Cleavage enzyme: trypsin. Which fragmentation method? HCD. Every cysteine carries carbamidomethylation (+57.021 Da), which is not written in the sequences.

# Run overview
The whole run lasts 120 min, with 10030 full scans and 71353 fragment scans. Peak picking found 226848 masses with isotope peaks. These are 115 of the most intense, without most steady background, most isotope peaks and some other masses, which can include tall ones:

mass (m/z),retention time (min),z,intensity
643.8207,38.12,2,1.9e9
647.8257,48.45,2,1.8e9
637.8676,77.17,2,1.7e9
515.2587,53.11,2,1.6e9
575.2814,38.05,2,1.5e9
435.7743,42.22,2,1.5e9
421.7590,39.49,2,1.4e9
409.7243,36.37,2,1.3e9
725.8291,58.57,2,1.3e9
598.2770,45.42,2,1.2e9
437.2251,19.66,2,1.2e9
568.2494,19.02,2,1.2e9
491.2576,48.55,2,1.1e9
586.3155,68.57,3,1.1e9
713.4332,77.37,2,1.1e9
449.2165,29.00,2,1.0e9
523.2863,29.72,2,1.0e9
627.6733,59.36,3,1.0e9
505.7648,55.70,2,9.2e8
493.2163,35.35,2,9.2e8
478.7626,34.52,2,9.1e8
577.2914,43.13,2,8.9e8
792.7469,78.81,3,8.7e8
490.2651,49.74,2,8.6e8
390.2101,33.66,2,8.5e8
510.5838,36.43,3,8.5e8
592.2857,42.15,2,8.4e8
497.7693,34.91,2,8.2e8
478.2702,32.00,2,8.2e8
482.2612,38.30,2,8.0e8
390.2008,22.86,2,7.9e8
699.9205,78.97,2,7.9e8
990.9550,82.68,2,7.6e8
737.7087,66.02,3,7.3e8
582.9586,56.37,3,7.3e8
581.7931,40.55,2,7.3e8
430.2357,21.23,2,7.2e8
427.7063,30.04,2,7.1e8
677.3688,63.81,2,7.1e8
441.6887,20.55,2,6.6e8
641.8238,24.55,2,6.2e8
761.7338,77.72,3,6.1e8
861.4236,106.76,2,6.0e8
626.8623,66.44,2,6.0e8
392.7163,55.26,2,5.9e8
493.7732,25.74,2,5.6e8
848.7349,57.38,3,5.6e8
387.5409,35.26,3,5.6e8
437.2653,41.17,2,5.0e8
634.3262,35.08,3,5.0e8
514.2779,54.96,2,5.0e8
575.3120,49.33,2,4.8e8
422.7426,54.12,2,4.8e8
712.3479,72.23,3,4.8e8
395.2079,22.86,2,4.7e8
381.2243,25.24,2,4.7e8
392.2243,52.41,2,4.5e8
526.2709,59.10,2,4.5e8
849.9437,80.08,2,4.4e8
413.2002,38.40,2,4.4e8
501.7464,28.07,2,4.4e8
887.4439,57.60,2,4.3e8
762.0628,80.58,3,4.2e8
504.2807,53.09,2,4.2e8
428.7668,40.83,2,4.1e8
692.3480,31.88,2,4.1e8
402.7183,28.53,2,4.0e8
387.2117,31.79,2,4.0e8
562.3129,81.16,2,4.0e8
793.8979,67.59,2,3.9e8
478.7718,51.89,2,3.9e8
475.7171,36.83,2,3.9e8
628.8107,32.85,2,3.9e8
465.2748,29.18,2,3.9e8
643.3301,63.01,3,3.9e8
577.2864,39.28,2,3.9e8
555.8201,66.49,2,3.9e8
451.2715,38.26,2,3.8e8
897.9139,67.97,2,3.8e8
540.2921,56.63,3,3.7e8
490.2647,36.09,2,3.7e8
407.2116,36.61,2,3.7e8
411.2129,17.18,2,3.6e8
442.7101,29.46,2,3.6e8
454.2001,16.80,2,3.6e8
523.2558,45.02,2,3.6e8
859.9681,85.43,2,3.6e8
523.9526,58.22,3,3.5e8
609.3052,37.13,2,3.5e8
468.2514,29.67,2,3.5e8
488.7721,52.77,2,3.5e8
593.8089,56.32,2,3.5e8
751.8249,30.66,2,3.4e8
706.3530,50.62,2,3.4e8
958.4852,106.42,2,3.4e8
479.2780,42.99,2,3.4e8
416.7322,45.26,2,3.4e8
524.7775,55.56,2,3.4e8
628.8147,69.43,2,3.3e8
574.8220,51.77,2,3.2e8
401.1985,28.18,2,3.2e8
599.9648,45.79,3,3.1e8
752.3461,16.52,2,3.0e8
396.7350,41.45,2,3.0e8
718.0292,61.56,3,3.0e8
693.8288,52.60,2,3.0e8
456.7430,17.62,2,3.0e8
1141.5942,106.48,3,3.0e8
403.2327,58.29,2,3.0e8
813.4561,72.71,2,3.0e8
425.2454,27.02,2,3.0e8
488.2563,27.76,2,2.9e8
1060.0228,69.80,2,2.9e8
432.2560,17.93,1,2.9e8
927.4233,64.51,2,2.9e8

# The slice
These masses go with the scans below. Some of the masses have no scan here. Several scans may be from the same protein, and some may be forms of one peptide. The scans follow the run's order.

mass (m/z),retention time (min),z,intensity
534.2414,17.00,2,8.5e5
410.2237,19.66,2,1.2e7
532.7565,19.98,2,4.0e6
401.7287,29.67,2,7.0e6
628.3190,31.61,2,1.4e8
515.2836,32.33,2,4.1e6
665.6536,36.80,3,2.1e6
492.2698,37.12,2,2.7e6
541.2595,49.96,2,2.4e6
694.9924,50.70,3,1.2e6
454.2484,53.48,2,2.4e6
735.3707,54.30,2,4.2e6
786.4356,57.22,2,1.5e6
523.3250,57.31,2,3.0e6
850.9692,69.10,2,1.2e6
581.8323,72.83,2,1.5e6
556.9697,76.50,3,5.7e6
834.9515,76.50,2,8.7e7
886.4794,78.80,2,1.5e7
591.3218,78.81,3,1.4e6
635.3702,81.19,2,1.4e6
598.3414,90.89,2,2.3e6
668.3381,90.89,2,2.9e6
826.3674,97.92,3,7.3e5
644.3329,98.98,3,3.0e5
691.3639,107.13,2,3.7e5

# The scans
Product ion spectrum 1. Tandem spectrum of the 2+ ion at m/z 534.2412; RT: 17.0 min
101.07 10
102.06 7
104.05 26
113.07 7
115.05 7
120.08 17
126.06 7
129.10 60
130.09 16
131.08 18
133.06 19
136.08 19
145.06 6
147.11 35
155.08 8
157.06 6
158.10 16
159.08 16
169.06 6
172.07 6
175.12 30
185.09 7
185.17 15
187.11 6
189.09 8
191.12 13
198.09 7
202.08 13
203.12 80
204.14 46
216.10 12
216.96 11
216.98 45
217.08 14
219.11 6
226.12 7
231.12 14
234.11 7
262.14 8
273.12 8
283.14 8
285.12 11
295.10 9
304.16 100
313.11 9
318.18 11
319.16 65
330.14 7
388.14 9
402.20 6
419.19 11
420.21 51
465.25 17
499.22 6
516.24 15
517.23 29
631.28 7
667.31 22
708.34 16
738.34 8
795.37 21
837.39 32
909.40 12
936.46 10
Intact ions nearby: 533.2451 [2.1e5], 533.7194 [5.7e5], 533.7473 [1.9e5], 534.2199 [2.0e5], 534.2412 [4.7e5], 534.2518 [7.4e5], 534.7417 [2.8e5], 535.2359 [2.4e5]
Proposed peptides:
1. ASNGASDFGNK | very strong, 99%
Assignments: 147.11 = y1 | 318.18 = y3 | 465.25 = y4 | 667.31 = y6 | 738.34 = y7 | 795.37 = y8 | 909.40 = y9 | 159.08 = b2 | 273.12 = b3 | 330.14 = b4 | 129.10 = y1-H2O | 130.09 = y1-NH3 | 313.11 = b4-NH3 | 131.08 = a2 | 120.08 = immonium F

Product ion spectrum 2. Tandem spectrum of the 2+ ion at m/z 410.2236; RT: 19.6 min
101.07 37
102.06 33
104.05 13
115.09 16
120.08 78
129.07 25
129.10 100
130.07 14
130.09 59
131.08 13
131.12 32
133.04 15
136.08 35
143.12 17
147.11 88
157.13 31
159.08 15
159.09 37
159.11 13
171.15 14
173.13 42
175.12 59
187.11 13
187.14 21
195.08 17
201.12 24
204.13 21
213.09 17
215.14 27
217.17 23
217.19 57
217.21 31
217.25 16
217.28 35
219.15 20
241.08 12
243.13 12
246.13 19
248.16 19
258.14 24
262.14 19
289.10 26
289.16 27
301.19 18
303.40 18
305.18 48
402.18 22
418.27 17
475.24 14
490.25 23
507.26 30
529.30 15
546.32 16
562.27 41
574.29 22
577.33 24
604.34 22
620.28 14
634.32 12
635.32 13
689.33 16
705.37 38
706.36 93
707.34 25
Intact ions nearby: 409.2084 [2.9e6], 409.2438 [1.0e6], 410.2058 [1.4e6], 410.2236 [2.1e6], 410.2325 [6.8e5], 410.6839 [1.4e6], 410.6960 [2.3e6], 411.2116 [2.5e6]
Proposed peptides:
1. ICQITGK | weak, 50%
2. LCQLTGK | weak, 50%
The I/L forms fit the peaks equally well.
Assignments for the leading candidate: 147.11 = y1 | 204.13 = y2 | 305.18 = y3 | 418.27 = y4 | 546.32 = y5 | 706.36 = y6 | 402.18 = b3 | 129.10 = y1-H2O | 130.09 = y1-NH3 | 187.11 = y2-NH3 | 201.12 = y4-NH3++ | 529.30 = y5-NH3 | 689.33 = y6-NH3 | 246.13 = a2 | 101.07 = immonium Q | 133.04 = immonium C(cam)

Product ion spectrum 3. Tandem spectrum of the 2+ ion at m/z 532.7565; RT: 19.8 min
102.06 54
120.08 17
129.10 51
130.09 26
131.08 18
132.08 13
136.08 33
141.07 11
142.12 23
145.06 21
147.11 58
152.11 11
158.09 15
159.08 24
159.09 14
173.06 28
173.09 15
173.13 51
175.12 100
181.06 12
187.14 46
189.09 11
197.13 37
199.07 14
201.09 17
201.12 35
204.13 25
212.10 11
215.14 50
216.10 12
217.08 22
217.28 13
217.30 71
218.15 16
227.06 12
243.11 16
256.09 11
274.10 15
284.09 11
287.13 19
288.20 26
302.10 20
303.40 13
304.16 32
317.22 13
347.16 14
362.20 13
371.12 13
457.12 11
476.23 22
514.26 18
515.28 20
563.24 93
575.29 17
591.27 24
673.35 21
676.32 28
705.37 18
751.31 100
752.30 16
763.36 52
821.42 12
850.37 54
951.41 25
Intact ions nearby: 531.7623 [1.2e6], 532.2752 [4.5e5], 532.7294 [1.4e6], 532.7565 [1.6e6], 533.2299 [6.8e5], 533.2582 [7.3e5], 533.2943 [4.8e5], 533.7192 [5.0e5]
Proposed peptides:
1. LTVCDNSGAK | very strong, 99%
Assignments: 147.11 = y1 | 218.15 = y2 | 362.20 = y4 | 591.27 = y6 | 751.31 = y7 | 850.37 = y8 | 951.41 = y9 | 215.14 = b2 | 129.10 = y1-H2O | 130.09 = y1-NH3 | 201.12 = y2-NH3 | 287.13 = y6-H2O++ | 197.13 = b2-H2O | 187.14 = a2 | 216.10 = internal-SGA

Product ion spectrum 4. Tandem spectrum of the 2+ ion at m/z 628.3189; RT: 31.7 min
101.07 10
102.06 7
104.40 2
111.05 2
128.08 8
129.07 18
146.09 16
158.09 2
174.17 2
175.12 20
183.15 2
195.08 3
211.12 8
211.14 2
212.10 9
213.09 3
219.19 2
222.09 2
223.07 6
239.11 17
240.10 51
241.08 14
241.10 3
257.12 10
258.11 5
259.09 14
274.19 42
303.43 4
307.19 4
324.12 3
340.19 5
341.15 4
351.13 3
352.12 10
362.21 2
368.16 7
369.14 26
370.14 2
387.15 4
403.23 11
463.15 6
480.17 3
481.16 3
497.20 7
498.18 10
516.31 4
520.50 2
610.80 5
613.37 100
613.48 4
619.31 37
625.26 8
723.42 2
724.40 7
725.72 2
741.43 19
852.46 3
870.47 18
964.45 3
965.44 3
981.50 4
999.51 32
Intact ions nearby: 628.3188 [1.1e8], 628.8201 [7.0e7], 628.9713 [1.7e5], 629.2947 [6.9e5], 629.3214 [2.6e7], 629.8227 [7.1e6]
Proposed peptides:
1. QQEEQPLEVR | very strong, 99%
Assignments: 175.12 = y1 | 274.19 = y2 | 403.23 = y3 | 516.31 = y4 | 613.37 = y5 | 307.19 = y5++ | 741.43 = y6 | 870.47 = y7 | 999.51 = y8 | 257.12 = b2 | 158.09 = y1-NH3 | 723.42 = y6-H2O | 724.40 = y6-NH3 | 362.21 = y6-H2O++ | 852.46 = y7-H2O | 981.50 = y8-H2O | 239.11 = b2-H2O | 240.10 = b2-NH3 | 368.16 = b3-H2O | 369.14 = b3-NH3 | 497.20 = b4-H2O | 498.18 = b4-NH3 | 625.26 = b5-H2O | 101.07 = a1 | 619.31 = prec-H2O++ | 241.08 = internal-EE-H2O | 258.11 = internal-QE | 259.09 = internal-EE | 340.19 = internal-PLE | 387.15 = internal-QEE | 102.06 = immonium E

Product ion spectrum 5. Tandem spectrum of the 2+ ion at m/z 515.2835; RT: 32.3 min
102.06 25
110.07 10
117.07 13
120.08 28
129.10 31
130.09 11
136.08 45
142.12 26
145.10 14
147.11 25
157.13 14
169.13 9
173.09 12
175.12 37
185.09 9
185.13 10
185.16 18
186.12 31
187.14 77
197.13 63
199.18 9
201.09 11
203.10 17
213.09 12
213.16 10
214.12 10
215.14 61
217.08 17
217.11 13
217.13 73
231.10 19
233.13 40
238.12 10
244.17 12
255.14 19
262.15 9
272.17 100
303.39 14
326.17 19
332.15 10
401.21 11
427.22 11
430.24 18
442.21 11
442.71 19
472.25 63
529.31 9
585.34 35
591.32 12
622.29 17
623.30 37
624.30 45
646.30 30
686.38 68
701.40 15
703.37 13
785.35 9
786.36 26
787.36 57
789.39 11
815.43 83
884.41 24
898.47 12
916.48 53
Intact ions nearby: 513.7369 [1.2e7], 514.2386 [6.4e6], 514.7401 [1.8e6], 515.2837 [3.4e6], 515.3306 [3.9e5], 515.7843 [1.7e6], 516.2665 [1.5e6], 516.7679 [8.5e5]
Proposed peptides:
1. ITETIAEPR | very strong, 99%
Assignments: 175.12 = y1 | 272.17 = y2 | 401.21 = y3 | 472.25 = y4 | 585.34 = y5 | 686.38 = y6 | 815.43 = y7 | 916.48 = y8 | 215.14 = b2 | 255.14 = y2-NH3 | 197.13 = b2-H2O | 326.17 = b3-H2O | 427.22 = b4-H2O | 187.14 = a2 | 157.13 = internal-IA-CO | 173.09 = internal-AE-CO | 185.13 = internal-IA | 201.09 = internal-AE | 203.10 = internal-TE-CO | 213.09 = internal-TE-H2O | 231.10 = internal-TE | 332.15 = internal-TET | 102.06 = immonium E

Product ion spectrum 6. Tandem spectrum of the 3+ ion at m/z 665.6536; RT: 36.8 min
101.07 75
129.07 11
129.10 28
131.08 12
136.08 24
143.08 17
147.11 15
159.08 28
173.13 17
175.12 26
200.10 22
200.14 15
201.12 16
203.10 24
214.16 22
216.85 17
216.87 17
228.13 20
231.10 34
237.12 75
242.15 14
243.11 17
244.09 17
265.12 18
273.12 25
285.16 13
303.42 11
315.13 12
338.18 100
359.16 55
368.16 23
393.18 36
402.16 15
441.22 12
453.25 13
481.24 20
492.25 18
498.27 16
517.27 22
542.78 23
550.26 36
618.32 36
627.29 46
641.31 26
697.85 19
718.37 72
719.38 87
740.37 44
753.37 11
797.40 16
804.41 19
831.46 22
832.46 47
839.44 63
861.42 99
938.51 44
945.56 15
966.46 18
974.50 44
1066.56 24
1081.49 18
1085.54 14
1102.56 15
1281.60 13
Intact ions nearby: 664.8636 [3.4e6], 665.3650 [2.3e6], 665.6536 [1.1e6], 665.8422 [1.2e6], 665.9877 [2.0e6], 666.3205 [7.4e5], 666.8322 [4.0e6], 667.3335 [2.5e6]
Proposed peptides:
1. TGNEAQISIDSNSKPDYR | very strong, 99%
Assignments: 175.12 = y1 | 338.18 = y2 | 550.26 = y4 | 966.46 = y8 | 1081.49 = y9 | 1281.60 = y11 | 641.31 = y11++ | 697.85 = y12++ | 797.40 = y14++ | 159.08 = b2 | 273.12 = b3 | 402.16 = b4 | 861.42 = y7-H2O | 753.37 = y13-NH3++ | 131.08 = a2 | 315.13 = internal-NEA | 101.07 = immonium Q | 136.08 = immonium Y
Likely interfering peptide: TYQVVLGEHER, 2+, precursor 665.84. Ions: 265.12 = b2 | 393.18 = b3 | 441.22 = y3 | 492.25 = b4 | 627.29 = y5 | 740.37 = y6 | 839.44 = y7 | 938.51 = y8 | 1066.56 = y9

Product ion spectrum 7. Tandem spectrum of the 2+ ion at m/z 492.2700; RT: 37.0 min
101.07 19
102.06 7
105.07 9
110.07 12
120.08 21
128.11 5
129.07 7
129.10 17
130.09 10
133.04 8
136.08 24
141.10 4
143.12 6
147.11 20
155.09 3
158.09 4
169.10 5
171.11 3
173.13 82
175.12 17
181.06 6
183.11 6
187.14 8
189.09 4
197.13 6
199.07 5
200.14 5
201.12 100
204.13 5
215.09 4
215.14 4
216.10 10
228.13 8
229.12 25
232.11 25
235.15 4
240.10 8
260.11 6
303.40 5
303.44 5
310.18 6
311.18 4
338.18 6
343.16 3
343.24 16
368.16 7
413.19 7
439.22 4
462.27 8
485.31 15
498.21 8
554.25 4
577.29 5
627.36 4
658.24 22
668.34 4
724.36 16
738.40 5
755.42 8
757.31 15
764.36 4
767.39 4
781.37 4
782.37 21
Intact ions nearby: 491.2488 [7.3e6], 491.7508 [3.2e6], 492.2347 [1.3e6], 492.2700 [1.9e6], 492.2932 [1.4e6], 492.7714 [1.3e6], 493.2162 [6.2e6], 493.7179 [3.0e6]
Proposed peptides:
1. DIQFHPVK | weak, 50%
Assignments: 147.11 = y1 | 343.24 = y3 | 627.36 = y5 | 755.42 = y6 | 229.12 = b2 | 129.10 = y1-H2O | 130.09 = y1-NH3 | 738.40 = y6-NH3 | 201.12 = a2 | 413.19 = internal-QFH | 101.07 = immonium Q | 110.07 = immonium H | 120.08 = immonium F

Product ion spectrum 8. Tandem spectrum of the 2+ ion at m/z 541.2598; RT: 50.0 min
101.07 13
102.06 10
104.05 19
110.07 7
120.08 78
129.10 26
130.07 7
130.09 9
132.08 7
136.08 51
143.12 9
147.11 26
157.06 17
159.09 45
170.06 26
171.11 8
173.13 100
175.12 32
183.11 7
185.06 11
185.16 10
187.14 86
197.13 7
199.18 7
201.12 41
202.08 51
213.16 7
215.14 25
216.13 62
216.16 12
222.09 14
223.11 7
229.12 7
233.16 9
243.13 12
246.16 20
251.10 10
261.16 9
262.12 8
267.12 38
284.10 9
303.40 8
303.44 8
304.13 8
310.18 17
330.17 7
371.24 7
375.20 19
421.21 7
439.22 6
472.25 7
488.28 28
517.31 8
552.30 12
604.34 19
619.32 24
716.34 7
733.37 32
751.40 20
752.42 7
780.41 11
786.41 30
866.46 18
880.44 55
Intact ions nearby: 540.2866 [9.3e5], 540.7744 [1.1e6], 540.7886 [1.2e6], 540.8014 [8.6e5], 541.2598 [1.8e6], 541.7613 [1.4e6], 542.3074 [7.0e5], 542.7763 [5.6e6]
Proposed peptides:
1. SNFNMLEAR | very strong, 99%
Assignments: 175.12 = y1 | 246.16 = y2 | 375.20 = y3 | 488.28 = y4 | 619.32 = y5 | 733.37 = y6 | 880.44 = y7 | 202.08 = b2 | 716.34 = y6-NH3 | 185.06 = b2-NH3 | 102.06 = immonium E | 104.05 = immonium M | 120.08 = immonium F

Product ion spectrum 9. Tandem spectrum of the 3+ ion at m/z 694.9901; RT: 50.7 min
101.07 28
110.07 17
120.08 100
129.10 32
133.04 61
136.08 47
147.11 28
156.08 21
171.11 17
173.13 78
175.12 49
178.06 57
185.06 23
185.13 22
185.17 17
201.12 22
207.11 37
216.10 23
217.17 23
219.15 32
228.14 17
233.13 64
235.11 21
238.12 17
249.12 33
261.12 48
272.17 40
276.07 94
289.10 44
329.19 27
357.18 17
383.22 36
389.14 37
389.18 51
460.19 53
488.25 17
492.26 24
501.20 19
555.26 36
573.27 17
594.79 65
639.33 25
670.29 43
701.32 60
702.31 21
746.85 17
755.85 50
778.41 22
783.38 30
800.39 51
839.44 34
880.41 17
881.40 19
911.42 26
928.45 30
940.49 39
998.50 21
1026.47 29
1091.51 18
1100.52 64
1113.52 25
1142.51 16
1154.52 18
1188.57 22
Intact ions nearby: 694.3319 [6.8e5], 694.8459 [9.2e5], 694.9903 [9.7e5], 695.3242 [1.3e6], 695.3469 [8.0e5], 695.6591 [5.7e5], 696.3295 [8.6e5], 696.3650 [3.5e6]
Proposed peptides:
1. CDIALPSATQNELN[Deamidated]GDHAR | very strong, 99%
Assignments: 175.12 = y1 | 383.22 = y3 | 555.26 = y5 | 670.29 = y6 | 783.38 = y7 | 1026.47 = y9 | 1154.52 = y10 | 755.85 = y14++ | 276.07 = b2 | 389.14 = b3 | 460.19 = b4 | 573.27 = b5 | 746.85 = y14-H2O++ | 911.42 = b9-H2O | 133.04 = a1 | 357.18 = internal-NEL | 101.07 = immonium Q | 110.07 = immonium H

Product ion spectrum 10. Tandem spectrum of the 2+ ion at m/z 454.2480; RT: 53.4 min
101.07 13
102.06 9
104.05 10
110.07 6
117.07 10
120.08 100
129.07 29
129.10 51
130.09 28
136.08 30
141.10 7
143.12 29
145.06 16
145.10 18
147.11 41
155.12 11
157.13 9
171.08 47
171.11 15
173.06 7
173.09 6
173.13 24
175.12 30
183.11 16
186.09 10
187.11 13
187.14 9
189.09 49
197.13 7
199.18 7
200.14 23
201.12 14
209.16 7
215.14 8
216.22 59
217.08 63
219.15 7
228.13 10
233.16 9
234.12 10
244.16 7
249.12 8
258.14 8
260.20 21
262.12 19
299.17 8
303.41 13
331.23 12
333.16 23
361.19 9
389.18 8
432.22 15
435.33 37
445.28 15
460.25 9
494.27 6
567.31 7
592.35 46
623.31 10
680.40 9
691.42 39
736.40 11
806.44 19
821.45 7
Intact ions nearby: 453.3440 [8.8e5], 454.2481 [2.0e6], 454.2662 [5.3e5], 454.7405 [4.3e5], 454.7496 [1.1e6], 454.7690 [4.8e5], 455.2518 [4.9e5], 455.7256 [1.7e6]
Proposed peptides:
1. TDVFNALK | very strong, 99%
Assignments: 147.11 = y1 | 260.20 = y2 | 331.23 = y3 | 445.28 = y4 | 592.35 = y5 | 691.42 = y6 | 806.44 = y7 | 217.08 = b2 | 129.10 = y1-H2O | 130.09 = y1-NH3 | 189.09 = a2 | 299.17 = internal-NAL | 333.16 = internal-FNA | 361.19 = internal-VFN | 432.22 = internal-VFNA | 120.08 = immonium F

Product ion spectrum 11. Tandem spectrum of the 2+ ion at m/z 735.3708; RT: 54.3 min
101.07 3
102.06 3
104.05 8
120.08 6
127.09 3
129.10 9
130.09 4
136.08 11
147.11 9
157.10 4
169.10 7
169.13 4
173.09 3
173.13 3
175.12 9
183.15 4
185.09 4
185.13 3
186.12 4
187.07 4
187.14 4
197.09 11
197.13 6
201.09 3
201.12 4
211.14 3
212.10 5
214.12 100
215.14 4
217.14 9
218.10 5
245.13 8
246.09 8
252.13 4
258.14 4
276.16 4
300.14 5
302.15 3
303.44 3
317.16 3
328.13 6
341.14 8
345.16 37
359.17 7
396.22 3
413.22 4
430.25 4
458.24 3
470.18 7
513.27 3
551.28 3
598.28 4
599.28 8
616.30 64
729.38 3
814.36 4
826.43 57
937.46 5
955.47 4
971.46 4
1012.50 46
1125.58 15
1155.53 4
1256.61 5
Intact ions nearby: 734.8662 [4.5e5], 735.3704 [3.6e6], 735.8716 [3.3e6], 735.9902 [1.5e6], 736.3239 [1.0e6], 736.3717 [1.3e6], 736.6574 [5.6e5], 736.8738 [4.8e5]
Proposed peptides:
1. VNMLGEPLPNEEK | very strong, 99%
Assignments: 147.11 = y1 | 276.16 = y2 | 616.30 = y5 | 729.38 = y6 | 826.43 = y7 | 955.47 = y8 | 1012.50 = y9 | 1125.58 = y10 | 214.12 = b2 | 345.16 = b3 | 458.24 = b4 | 129.10 = y1-H2O | 130.09 = y1-NH3 | 258.14 = y2-H2O | 598.28 = y5-H2O | 937.46 = y8-H2O | 197.09 = b2-NH3 | 328.13 = b3-NH3 | 186.12 = a2 | 317.16 = a3 | 430.25 = a4 | 183.15 = internal-PL-CO | 187.07 = internal-GE | 211.14 = internal-PL | 212.10 = internal-PN | 217.14 = internal-ML-CO | 218.10 = internal-NM-CO | 245.13 = internal-ML | 246.09 = internal-NM | 302.15 = internal-MLG | 341.14 = internal-PNE | 359.17 = internal-NML | 551.28 = internal-PLPNE | 102.06 = immonium E | 104.05 = immonium M

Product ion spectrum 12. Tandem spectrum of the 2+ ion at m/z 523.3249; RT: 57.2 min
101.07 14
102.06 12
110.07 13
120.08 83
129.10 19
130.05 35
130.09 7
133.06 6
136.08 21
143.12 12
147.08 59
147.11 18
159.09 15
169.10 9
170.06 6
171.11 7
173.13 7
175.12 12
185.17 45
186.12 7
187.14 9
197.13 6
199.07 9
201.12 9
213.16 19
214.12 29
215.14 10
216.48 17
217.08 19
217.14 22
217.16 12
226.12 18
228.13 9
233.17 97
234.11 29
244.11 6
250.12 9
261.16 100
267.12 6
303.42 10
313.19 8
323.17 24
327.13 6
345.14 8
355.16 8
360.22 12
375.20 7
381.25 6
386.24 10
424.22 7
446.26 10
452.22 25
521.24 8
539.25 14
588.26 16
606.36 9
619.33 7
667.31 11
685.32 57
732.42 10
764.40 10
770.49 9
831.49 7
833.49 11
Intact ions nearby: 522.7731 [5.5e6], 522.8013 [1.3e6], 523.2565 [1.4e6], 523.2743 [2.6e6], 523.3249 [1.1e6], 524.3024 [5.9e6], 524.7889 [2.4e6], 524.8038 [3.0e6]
Proposed peptides:
1. VIVQFVVNK | strong, 95%
Assignments: 147.11 = y1 | 360.22 = y3 | 606.36 = y5 | 833.49 = y7 | 213.16 = b2 | 129.10 = y1-H2O | 130.09 = y1-NH3 | 185.17 = a2 | 313.19 = internal-VVN | 375.20 = internal-VQF | 101.07 = immonium Q | 120.08 = immonium F

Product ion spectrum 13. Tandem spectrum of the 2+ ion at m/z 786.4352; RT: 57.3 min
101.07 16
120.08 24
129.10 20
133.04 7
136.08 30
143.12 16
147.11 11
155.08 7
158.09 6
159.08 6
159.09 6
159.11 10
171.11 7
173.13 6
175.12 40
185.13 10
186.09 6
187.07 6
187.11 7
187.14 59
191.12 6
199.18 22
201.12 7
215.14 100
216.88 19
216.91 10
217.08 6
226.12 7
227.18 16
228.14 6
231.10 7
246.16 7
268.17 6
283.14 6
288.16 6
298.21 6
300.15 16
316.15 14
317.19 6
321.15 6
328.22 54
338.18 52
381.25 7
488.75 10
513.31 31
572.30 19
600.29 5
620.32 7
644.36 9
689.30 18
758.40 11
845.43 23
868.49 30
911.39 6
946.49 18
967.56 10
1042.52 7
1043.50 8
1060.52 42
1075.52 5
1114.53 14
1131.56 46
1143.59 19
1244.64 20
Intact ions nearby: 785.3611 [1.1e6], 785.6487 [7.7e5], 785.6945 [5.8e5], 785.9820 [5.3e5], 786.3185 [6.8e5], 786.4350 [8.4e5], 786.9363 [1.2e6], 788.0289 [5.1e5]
Proposed peptides:
1. TIIIANTSNMPVAAR | very strong, 99%
Assignments: 175.12 = y1 | 246.16 = y2 | 317.19 = y3 | 513.31 = y5 | 644.36 = y6 | 758.40 = y7 | 845.43 = y8 | 946.49 = y9 | 1060.52 = y10 | 1131.56 = y11 | 1244.64 = y12 | 215.14 = b2 | 328.22 = b3 | 158.09 = y1-NH3 | 1043.50 = y10-NH3 | 1114.53 = y11-NH3 | 1042.52 = b10-NH3 | 187.14 = a2 | 143.12 = internal-VA-CO | 171.11 = internal-VA | 185.13 = internal-IA | 186.09 = internal-AN | 199.18 = internal-II-CO | 227.18 = internal-II | 268.17 = internal-PVA | 298.21 = internal-IIA

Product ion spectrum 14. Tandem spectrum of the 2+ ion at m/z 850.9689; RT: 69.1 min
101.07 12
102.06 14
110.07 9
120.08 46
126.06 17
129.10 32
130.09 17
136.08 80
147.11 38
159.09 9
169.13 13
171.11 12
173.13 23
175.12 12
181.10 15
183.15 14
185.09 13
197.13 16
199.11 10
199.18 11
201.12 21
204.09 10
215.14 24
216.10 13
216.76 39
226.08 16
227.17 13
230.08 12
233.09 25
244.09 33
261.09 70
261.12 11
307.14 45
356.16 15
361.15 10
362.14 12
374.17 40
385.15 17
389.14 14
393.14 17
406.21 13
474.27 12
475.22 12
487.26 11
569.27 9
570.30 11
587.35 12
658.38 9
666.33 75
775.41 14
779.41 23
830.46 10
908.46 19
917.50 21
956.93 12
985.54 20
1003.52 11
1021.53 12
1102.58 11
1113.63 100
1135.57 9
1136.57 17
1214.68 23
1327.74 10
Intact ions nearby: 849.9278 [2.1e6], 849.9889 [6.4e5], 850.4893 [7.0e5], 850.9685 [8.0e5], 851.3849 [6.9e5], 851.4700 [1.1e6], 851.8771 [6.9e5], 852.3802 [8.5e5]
Proposed peptides:
1. EMILTPVSTAALQQAK | very strong, 99%
Assignments: 147.11 = y1 | 474.27 = y4 | 587.35 = y5 | 658.38 = y6 | 830.46 = y8 | 917.50 = y9 | 1113.63 = y11 | 1214.68 = y12 | 1327.74 = y13 | 261.09 = b2 | 374.17 = b3 | 487.26 = b4 | 129.10 = y1-H2O | 130.09 = y1-NH3 | 201.12 = y2-NH3 | 356.16 = b3-H2O | 570.30 = b5-H2O | 102.06 = a1 | 233.09 = a2 | 101.07 = immonium Q

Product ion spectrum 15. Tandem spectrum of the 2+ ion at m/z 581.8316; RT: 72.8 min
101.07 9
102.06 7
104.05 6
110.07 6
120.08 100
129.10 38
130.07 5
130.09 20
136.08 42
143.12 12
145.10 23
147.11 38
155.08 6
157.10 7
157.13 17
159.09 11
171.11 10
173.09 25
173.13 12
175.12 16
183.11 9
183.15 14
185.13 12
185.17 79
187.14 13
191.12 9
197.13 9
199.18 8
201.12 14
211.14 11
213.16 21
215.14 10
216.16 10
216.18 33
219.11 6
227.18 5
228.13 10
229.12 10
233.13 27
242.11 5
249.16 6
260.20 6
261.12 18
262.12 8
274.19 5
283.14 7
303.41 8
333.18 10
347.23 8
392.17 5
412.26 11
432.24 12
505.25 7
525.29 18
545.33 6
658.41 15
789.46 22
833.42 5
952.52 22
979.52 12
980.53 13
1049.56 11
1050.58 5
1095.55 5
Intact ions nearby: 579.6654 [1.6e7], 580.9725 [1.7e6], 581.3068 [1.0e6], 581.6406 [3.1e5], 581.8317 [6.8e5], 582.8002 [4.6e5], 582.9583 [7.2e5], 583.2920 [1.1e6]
Proposed peptides:
1. IPYMLIVGEK | very strong, 99%
Assignments: 147.11 = y1 | 333.18 = y3 | 432.24 = y4 | 545.33 = y5 | 658.41 = y6 | 789.46 = y7 | 952.52 = y8 | 1049.56 = y9 | 525.29 = y9++ | 211.14 = b2 | 505.25 = b4 | 129.10 = y1-H2O | 130.09 = y1-NH3 | 183.15 = a2 | 102.06 = immonium E | 104.05 = immonium M | 136.08 = immonium Y

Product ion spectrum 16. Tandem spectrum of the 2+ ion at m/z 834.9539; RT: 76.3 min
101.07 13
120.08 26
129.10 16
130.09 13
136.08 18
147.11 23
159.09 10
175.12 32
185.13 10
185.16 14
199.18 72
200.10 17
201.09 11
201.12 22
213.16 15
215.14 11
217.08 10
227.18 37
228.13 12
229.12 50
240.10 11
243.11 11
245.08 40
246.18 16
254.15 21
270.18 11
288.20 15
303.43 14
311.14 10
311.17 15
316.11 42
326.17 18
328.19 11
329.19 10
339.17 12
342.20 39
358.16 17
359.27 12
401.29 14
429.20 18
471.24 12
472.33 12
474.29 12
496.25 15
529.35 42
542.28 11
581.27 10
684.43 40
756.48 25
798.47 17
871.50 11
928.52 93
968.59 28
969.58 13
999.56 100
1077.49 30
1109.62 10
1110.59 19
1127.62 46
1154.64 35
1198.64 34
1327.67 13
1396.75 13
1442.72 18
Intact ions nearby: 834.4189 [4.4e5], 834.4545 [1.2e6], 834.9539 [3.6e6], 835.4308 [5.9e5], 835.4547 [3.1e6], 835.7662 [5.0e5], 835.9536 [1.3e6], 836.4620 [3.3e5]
Proposed peptides:
1. GTIGGGAGEGLNPLDIVK isolated at M+1 | very strong, 99%
Assignments: 147.11 = y1 | 246.18 = y2 | 359.27 = y3 | 474.29 = y4 | 684.43 = y6 | 798.47 = y7 | 968.59 = y9 | 1154.64 = y11 | 1396.75 = y15 | 329.19 = b4 | 129.10 = y1-H2O | 130.09 = y1-NH3 | 254.15 = b3-H2O | 311.17 = b4-H2O | 496.25 = b7-H2O

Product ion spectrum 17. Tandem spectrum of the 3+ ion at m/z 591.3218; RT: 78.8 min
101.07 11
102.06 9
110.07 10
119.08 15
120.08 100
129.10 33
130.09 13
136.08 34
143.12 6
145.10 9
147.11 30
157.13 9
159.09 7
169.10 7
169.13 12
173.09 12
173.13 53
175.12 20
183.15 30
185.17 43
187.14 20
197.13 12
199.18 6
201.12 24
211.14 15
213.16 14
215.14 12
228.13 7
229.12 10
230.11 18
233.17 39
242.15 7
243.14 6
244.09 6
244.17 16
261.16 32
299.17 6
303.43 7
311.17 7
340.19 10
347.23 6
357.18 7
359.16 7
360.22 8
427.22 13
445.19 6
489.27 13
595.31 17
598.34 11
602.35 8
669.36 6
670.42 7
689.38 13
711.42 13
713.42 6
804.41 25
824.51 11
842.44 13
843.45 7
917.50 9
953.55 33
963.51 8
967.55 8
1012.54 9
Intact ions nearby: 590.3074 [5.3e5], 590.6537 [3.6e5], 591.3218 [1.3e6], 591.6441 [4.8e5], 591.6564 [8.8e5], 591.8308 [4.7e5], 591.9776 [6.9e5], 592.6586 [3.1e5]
Proposed peptides:
1. IFPIESPAIDSIEVNK | very strong, 99%
Assignments: 147.11 = y1 | 360.22 = y3 | 489.27 = y4 | 602.35 = y5 | 689.38 = y6 | 804.41 = y7 | 917.50 = y8 | 261.16 = b2 | 129.10 = y1-H2O | 130.09 = y1-NH3 | 669.36 = b6-H2O | 233.17 = a2 | 340.19 = internal-PIE | 427.22 = internal-PIES | 445.19 = internal-DSIE | 595.31 = internal-PIESPA | 102.06 = immonium E | 120.08 = immonium F

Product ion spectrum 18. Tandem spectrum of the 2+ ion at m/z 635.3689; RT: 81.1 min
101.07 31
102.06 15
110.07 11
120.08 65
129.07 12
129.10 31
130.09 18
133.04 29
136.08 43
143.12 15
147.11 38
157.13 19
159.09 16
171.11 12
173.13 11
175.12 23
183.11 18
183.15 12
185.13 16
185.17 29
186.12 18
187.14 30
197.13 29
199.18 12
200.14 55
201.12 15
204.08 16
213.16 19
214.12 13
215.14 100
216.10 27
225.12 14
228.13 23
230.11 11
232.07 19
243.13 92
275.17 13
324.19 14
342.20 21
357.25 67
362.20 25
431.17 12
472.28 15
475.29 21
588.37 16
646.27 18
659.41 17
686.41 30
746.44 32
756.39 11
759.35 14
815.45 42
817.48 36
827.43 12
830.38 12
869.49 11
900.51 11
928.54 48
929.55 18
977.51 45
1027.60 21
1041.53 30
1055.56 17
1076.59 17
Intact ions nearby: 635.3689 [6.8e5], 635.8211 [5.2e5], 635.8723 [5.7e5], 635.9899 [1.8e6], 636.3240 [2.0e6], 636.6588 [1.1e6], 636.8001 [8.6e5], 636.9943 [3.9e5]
Proposed peptides:
1. ELVLETIDPLK | very strong, 99%
Assignments: 147.11 = y1 | 357.25 = y3 | 472.28 = y4 | 686.41 = y6 | 815.45 = y7 | 928.54 = y8 | 1027.60 = y9 | 243.13 = b2 | 342.20 = b3 | 129.10 = y1-H2O | 130.09 = y1-NH3 | 225.12 = b2-H2O | 324.19 = b3-H2O | 102.06 = a1 | 215.14 = a2

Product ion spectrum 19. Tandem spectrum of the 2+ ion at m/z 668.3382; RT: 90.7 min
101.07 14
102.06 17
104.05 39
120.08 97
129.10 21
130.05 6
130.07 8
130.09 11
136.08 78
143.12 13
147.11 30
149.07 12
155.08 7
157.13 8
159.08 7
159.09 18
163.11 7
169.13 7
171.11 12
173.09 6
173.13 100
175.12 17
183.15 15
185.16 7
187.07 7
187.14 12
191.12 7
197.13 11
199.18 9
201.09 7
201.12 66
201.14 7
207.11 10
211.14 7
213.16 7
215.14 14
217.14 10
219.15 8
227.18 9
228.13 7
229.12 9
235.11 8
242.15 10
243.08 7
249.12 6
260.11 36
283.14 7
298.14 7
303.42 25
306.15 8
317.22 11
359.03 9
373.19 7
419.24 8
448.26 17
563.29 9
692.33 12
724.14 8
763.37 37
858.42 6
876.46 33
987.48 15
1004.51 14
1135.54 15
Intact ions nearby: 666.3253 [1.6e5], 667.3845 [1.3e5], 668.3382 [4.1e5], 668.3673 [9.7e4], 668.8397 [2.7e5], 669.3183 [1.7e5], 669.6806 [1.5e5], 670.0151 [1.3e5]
Proposed peptides:
1. SLMQLAEDMGIK | very strong, 99%
Assignments: 147.11 = y1 | 317.22 = y3 | 448.26 = y4 | 563.29 = y5 | 692.33 = y6 | 763.37 = y7 | 876.46 = y8 | 1004.51 = y9 | 1135.54 = y10 | 201.12 = b2 | 129.10 = y1-H2O | 130.09 = y1-NH3 | 987.48 = y9-NH3 | 173.13 = a2 | 373.19 = internal-LMQ | 101.07 = immonium Q | 102.06 = immonium E | 104.05 = immonium M

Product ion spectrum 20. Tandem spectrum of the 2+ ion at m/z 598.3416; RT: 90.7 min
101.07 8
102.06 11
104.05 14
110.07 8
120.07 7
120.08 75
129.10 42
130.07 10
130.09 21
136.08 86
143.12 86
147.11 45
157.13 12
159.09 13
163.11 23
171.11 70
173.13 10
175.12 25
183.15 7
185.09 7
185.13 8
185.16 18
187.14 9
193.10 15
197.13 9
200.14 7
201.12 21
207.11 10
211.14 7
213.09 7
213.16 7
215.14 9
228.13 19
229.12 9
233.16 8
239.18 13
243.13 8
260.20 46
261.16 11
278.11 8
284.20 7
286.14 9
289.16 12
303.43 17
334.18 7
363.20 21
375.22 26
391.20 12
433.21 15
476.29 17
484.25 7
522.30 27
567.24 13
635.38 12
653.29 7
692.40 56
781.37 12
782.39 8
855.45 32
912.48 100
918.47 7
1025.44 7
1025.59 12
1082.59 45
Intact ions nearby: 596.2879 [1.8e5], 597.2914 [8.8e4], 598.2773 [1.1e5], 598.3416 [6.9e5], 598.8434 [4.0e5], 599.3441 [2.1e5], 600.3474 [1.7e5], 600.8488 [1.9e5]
Proposed peptides:
1. LGLGYGLFDLK | very strong, 99%
Assignments: 147.11 = y1 | 260.20 = y2 | 375.22 = y3 | 522.30 = y4 | 635.38 = y5 | 692.40 = y6 | 855.45 = y7 | 912.48 = y8 | 1082.59 = y10 | 171.11 = b2 | 284.20 = b3 | 129.10 = y1-H2O | 130.09 = y1-NH3 | 918.47 = b9-H2O | 143.12 = a2 | 201.12 = internal-DL-CO | 228.13 = internal-GLG | 229.12 = internal-DL | 233.16 = internal-LF-CO | 261.16 = internal-LF | 278.11 = internal-GYG | 334.18 = internal-LGY | 391.20 = internal-GLGY | 433.21 = internal-GLFD | 120.08 = immonium F | 136.08 = immonium Y

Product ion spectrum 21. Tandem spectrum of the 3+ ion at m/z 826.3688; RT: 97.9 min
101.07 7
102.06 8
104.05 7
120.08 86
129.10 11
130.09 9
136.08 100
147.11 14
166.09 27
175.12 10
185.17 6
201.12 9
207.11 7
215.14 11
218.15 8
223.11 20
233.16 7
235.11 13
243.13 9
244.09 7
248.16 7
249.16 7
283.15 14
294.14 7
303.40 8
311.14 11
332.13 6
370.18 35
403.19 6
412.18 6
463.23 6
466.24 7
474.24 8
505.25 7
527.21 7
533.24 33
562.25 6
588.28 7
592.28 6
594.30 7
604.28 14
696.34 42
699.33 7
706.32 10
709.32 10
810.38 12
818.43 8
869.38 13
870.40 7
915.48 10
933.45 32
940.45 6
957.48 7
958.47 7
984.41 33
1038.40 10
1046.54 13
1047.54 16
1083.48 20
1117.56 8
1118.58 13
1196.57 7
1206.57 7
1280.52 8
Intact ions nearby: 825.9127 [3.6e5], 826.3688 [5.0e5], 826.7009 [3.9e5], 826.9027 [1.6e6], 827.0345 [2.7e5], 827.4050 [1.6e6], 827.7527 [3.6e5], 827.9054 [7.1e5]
Proposed peptides:
1. LGDNAEMCFIELVDYNENMAK isolated at M+1 | very strong, 99%
Assignments: 147.11 = y1 | 218.15 = y2 | 463.23 = y4 | 592.28 = y5 | 706.32 = y6 | 869.38 = y7 | 984.41 = y8 | 1083.48 = y9 | 1196.57 = y10 | 1038.40 = b9 | 1280.52 = b11 | 129.10 = y1-H2O | 130.09 = y1-NH3 | 201.12 = y2-NH3 | 533.24 = y9-H2O++ | 215.14 = internal-IE-CO | 243.13 = internal-IE | 244.09 = internal-NE | 332.13 = internal-AEM | 102.06 = immonium E | 104.05 = immonium M | 120.08 = immonium F | 136.08 = immonium Y

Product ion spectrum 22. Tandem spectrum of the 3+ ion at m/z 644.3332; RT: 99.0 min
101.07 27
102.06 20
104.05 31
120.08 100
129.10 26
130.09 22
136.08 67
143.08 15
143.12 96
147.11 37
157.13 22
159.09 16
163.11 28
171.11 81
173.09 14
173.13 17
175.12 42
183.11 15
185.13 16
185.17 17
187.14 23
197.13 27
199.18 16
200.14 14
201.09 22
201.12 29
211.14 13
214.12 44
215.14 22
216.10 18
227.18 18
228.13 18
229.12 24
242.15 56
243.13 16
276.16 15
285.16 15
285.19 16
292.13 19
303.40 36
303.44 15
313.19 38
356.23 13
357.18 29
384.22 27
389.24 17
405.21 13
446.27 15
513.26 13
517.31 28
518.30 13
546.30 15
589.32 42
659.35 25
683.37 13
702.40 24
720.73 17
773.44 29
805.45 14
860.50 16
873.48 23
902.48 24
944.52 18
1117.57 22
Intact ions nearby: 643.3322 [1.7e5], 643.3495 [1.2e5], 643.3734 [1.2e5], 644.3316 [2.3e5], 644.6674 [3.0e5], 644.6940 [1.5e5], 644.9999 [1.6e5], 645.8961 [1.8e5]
Proposed peptides:
1. AVAAAVAEMSQEAIAELEK | very strong, 99%
Assignments: 147.11 = y1 | 276.16 = y2 | 389.24 = y3 | 589.32 = y5 | 702.40 = y6 | 773.44 = y7 | 902.48 = y8 | 1117.57 = y10 | 171.11 = b2 | 242.15 = b3 | 313.19 = b4 | 384.22 = b5 | 683.37 = b8 | 129.10 = y1-H2O | 130.09 = y1-NH3 | 143.12 = a2 | 285.19 = a4 | 356.23 = a5 | 214.12 = internal-AAA | 101.07 = immonium Q | 102.06 = immonium E | 104.05 = immonium M

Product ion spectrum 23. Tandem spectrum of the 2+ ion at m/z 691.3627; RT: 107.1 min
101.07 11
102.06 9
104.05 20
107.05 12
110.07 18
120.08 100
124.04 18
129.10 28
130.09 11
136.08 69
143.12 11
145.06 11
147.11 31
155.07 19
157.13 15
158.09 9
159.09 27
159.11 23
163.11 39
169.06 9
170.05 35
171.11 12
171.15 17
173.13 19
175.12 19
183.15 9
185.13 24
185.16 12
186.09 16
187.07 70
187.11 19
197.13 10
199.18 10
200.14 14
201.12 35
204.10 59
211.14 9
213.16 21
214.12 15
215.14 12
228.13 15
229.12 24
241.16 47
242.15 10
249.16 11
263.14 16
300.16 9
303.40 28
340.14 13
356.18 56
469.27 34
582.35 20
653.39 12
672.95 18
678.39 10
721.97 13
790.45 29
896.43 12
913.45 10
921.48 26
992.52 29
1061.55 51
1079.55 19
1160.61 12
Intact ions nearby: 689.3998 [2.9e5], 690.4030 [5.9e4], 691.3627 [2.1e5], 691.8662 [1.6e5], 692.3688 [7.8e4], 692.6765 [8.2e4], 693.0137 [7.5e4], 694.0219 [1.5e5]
Proposed peptides:
1. [Formyl]-VLDLIAHMASVNA | strong, 90%
Assignments: 204.10 = y2 | 913.45 = y9 | 241.16 = b2 | 356.18 = b3 | 469.27 = b4 | 582.35 = b5 | 653.39 = b6 | 921.48 = b8 | 992.52 = b9 | 1079.55 = b10 | 186.09 = y2-H2O | 187.07 = y2-NH3 | 896.43 = y9-NH3 | 1061.55 = b10-H2O | 1160.61 = b11-H2O | 213.16 = a2 | 340.14 = internal-AHM | 104.05 = immonium M | 110.07 = immonium H

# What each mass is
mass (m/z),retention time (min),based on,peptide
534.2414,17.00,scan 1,ASNGASDFGNK
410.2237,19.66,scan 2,ICQITGK (I or L uncertain)
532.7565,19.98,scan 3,LTVCDNSGAK
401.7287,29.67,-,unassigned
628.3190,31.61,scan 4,QQEEQPLEVR
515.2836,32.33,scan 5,ITETIAEPR
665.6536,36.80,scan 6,TGNEAQISIDSNSKPDYR
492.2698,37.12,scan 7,DIQFHPVK (uncertain)
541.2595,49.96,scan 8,SNFNMLEAR
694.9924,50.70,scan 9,CDIALPSATQNELN[Deamidated]GDHAR
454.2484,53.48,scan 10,TDVFNALK
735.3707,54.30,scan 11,VNMLGEPLPNEEK
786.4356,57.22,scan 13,TIIIANTSNMPVAAR
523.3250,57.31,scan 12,VIVQFVVNK
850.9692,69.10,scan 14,EMILTPVSTAALQQAK
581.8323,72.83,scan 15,IPYMLIVGEK
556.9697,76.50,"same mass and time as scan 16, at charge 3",GTIGGGAGEGLNPLDIVK isolated at M+1
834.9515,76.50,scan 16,GTIGGGAGEGLNPLDIVK isolated at M+1
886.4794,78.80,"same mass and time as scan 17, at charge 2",IFPIESPAIDSIEVNK
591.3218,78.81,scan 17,IFPIESPAIDSIEVNK
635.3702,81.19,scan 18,ELVLETIDPLK
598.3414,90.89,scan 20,LGLGYGLFDLK
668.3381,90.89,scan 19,SLMQLAEDMGIK
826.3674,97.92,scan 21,LGDNAEMCFIELVDYNENMAK isolated at M+1
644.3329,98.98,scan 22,AVAAAVAEMSQEAIAELEK
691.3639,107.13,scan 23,[Formyl]-VLDLIAHMASVNA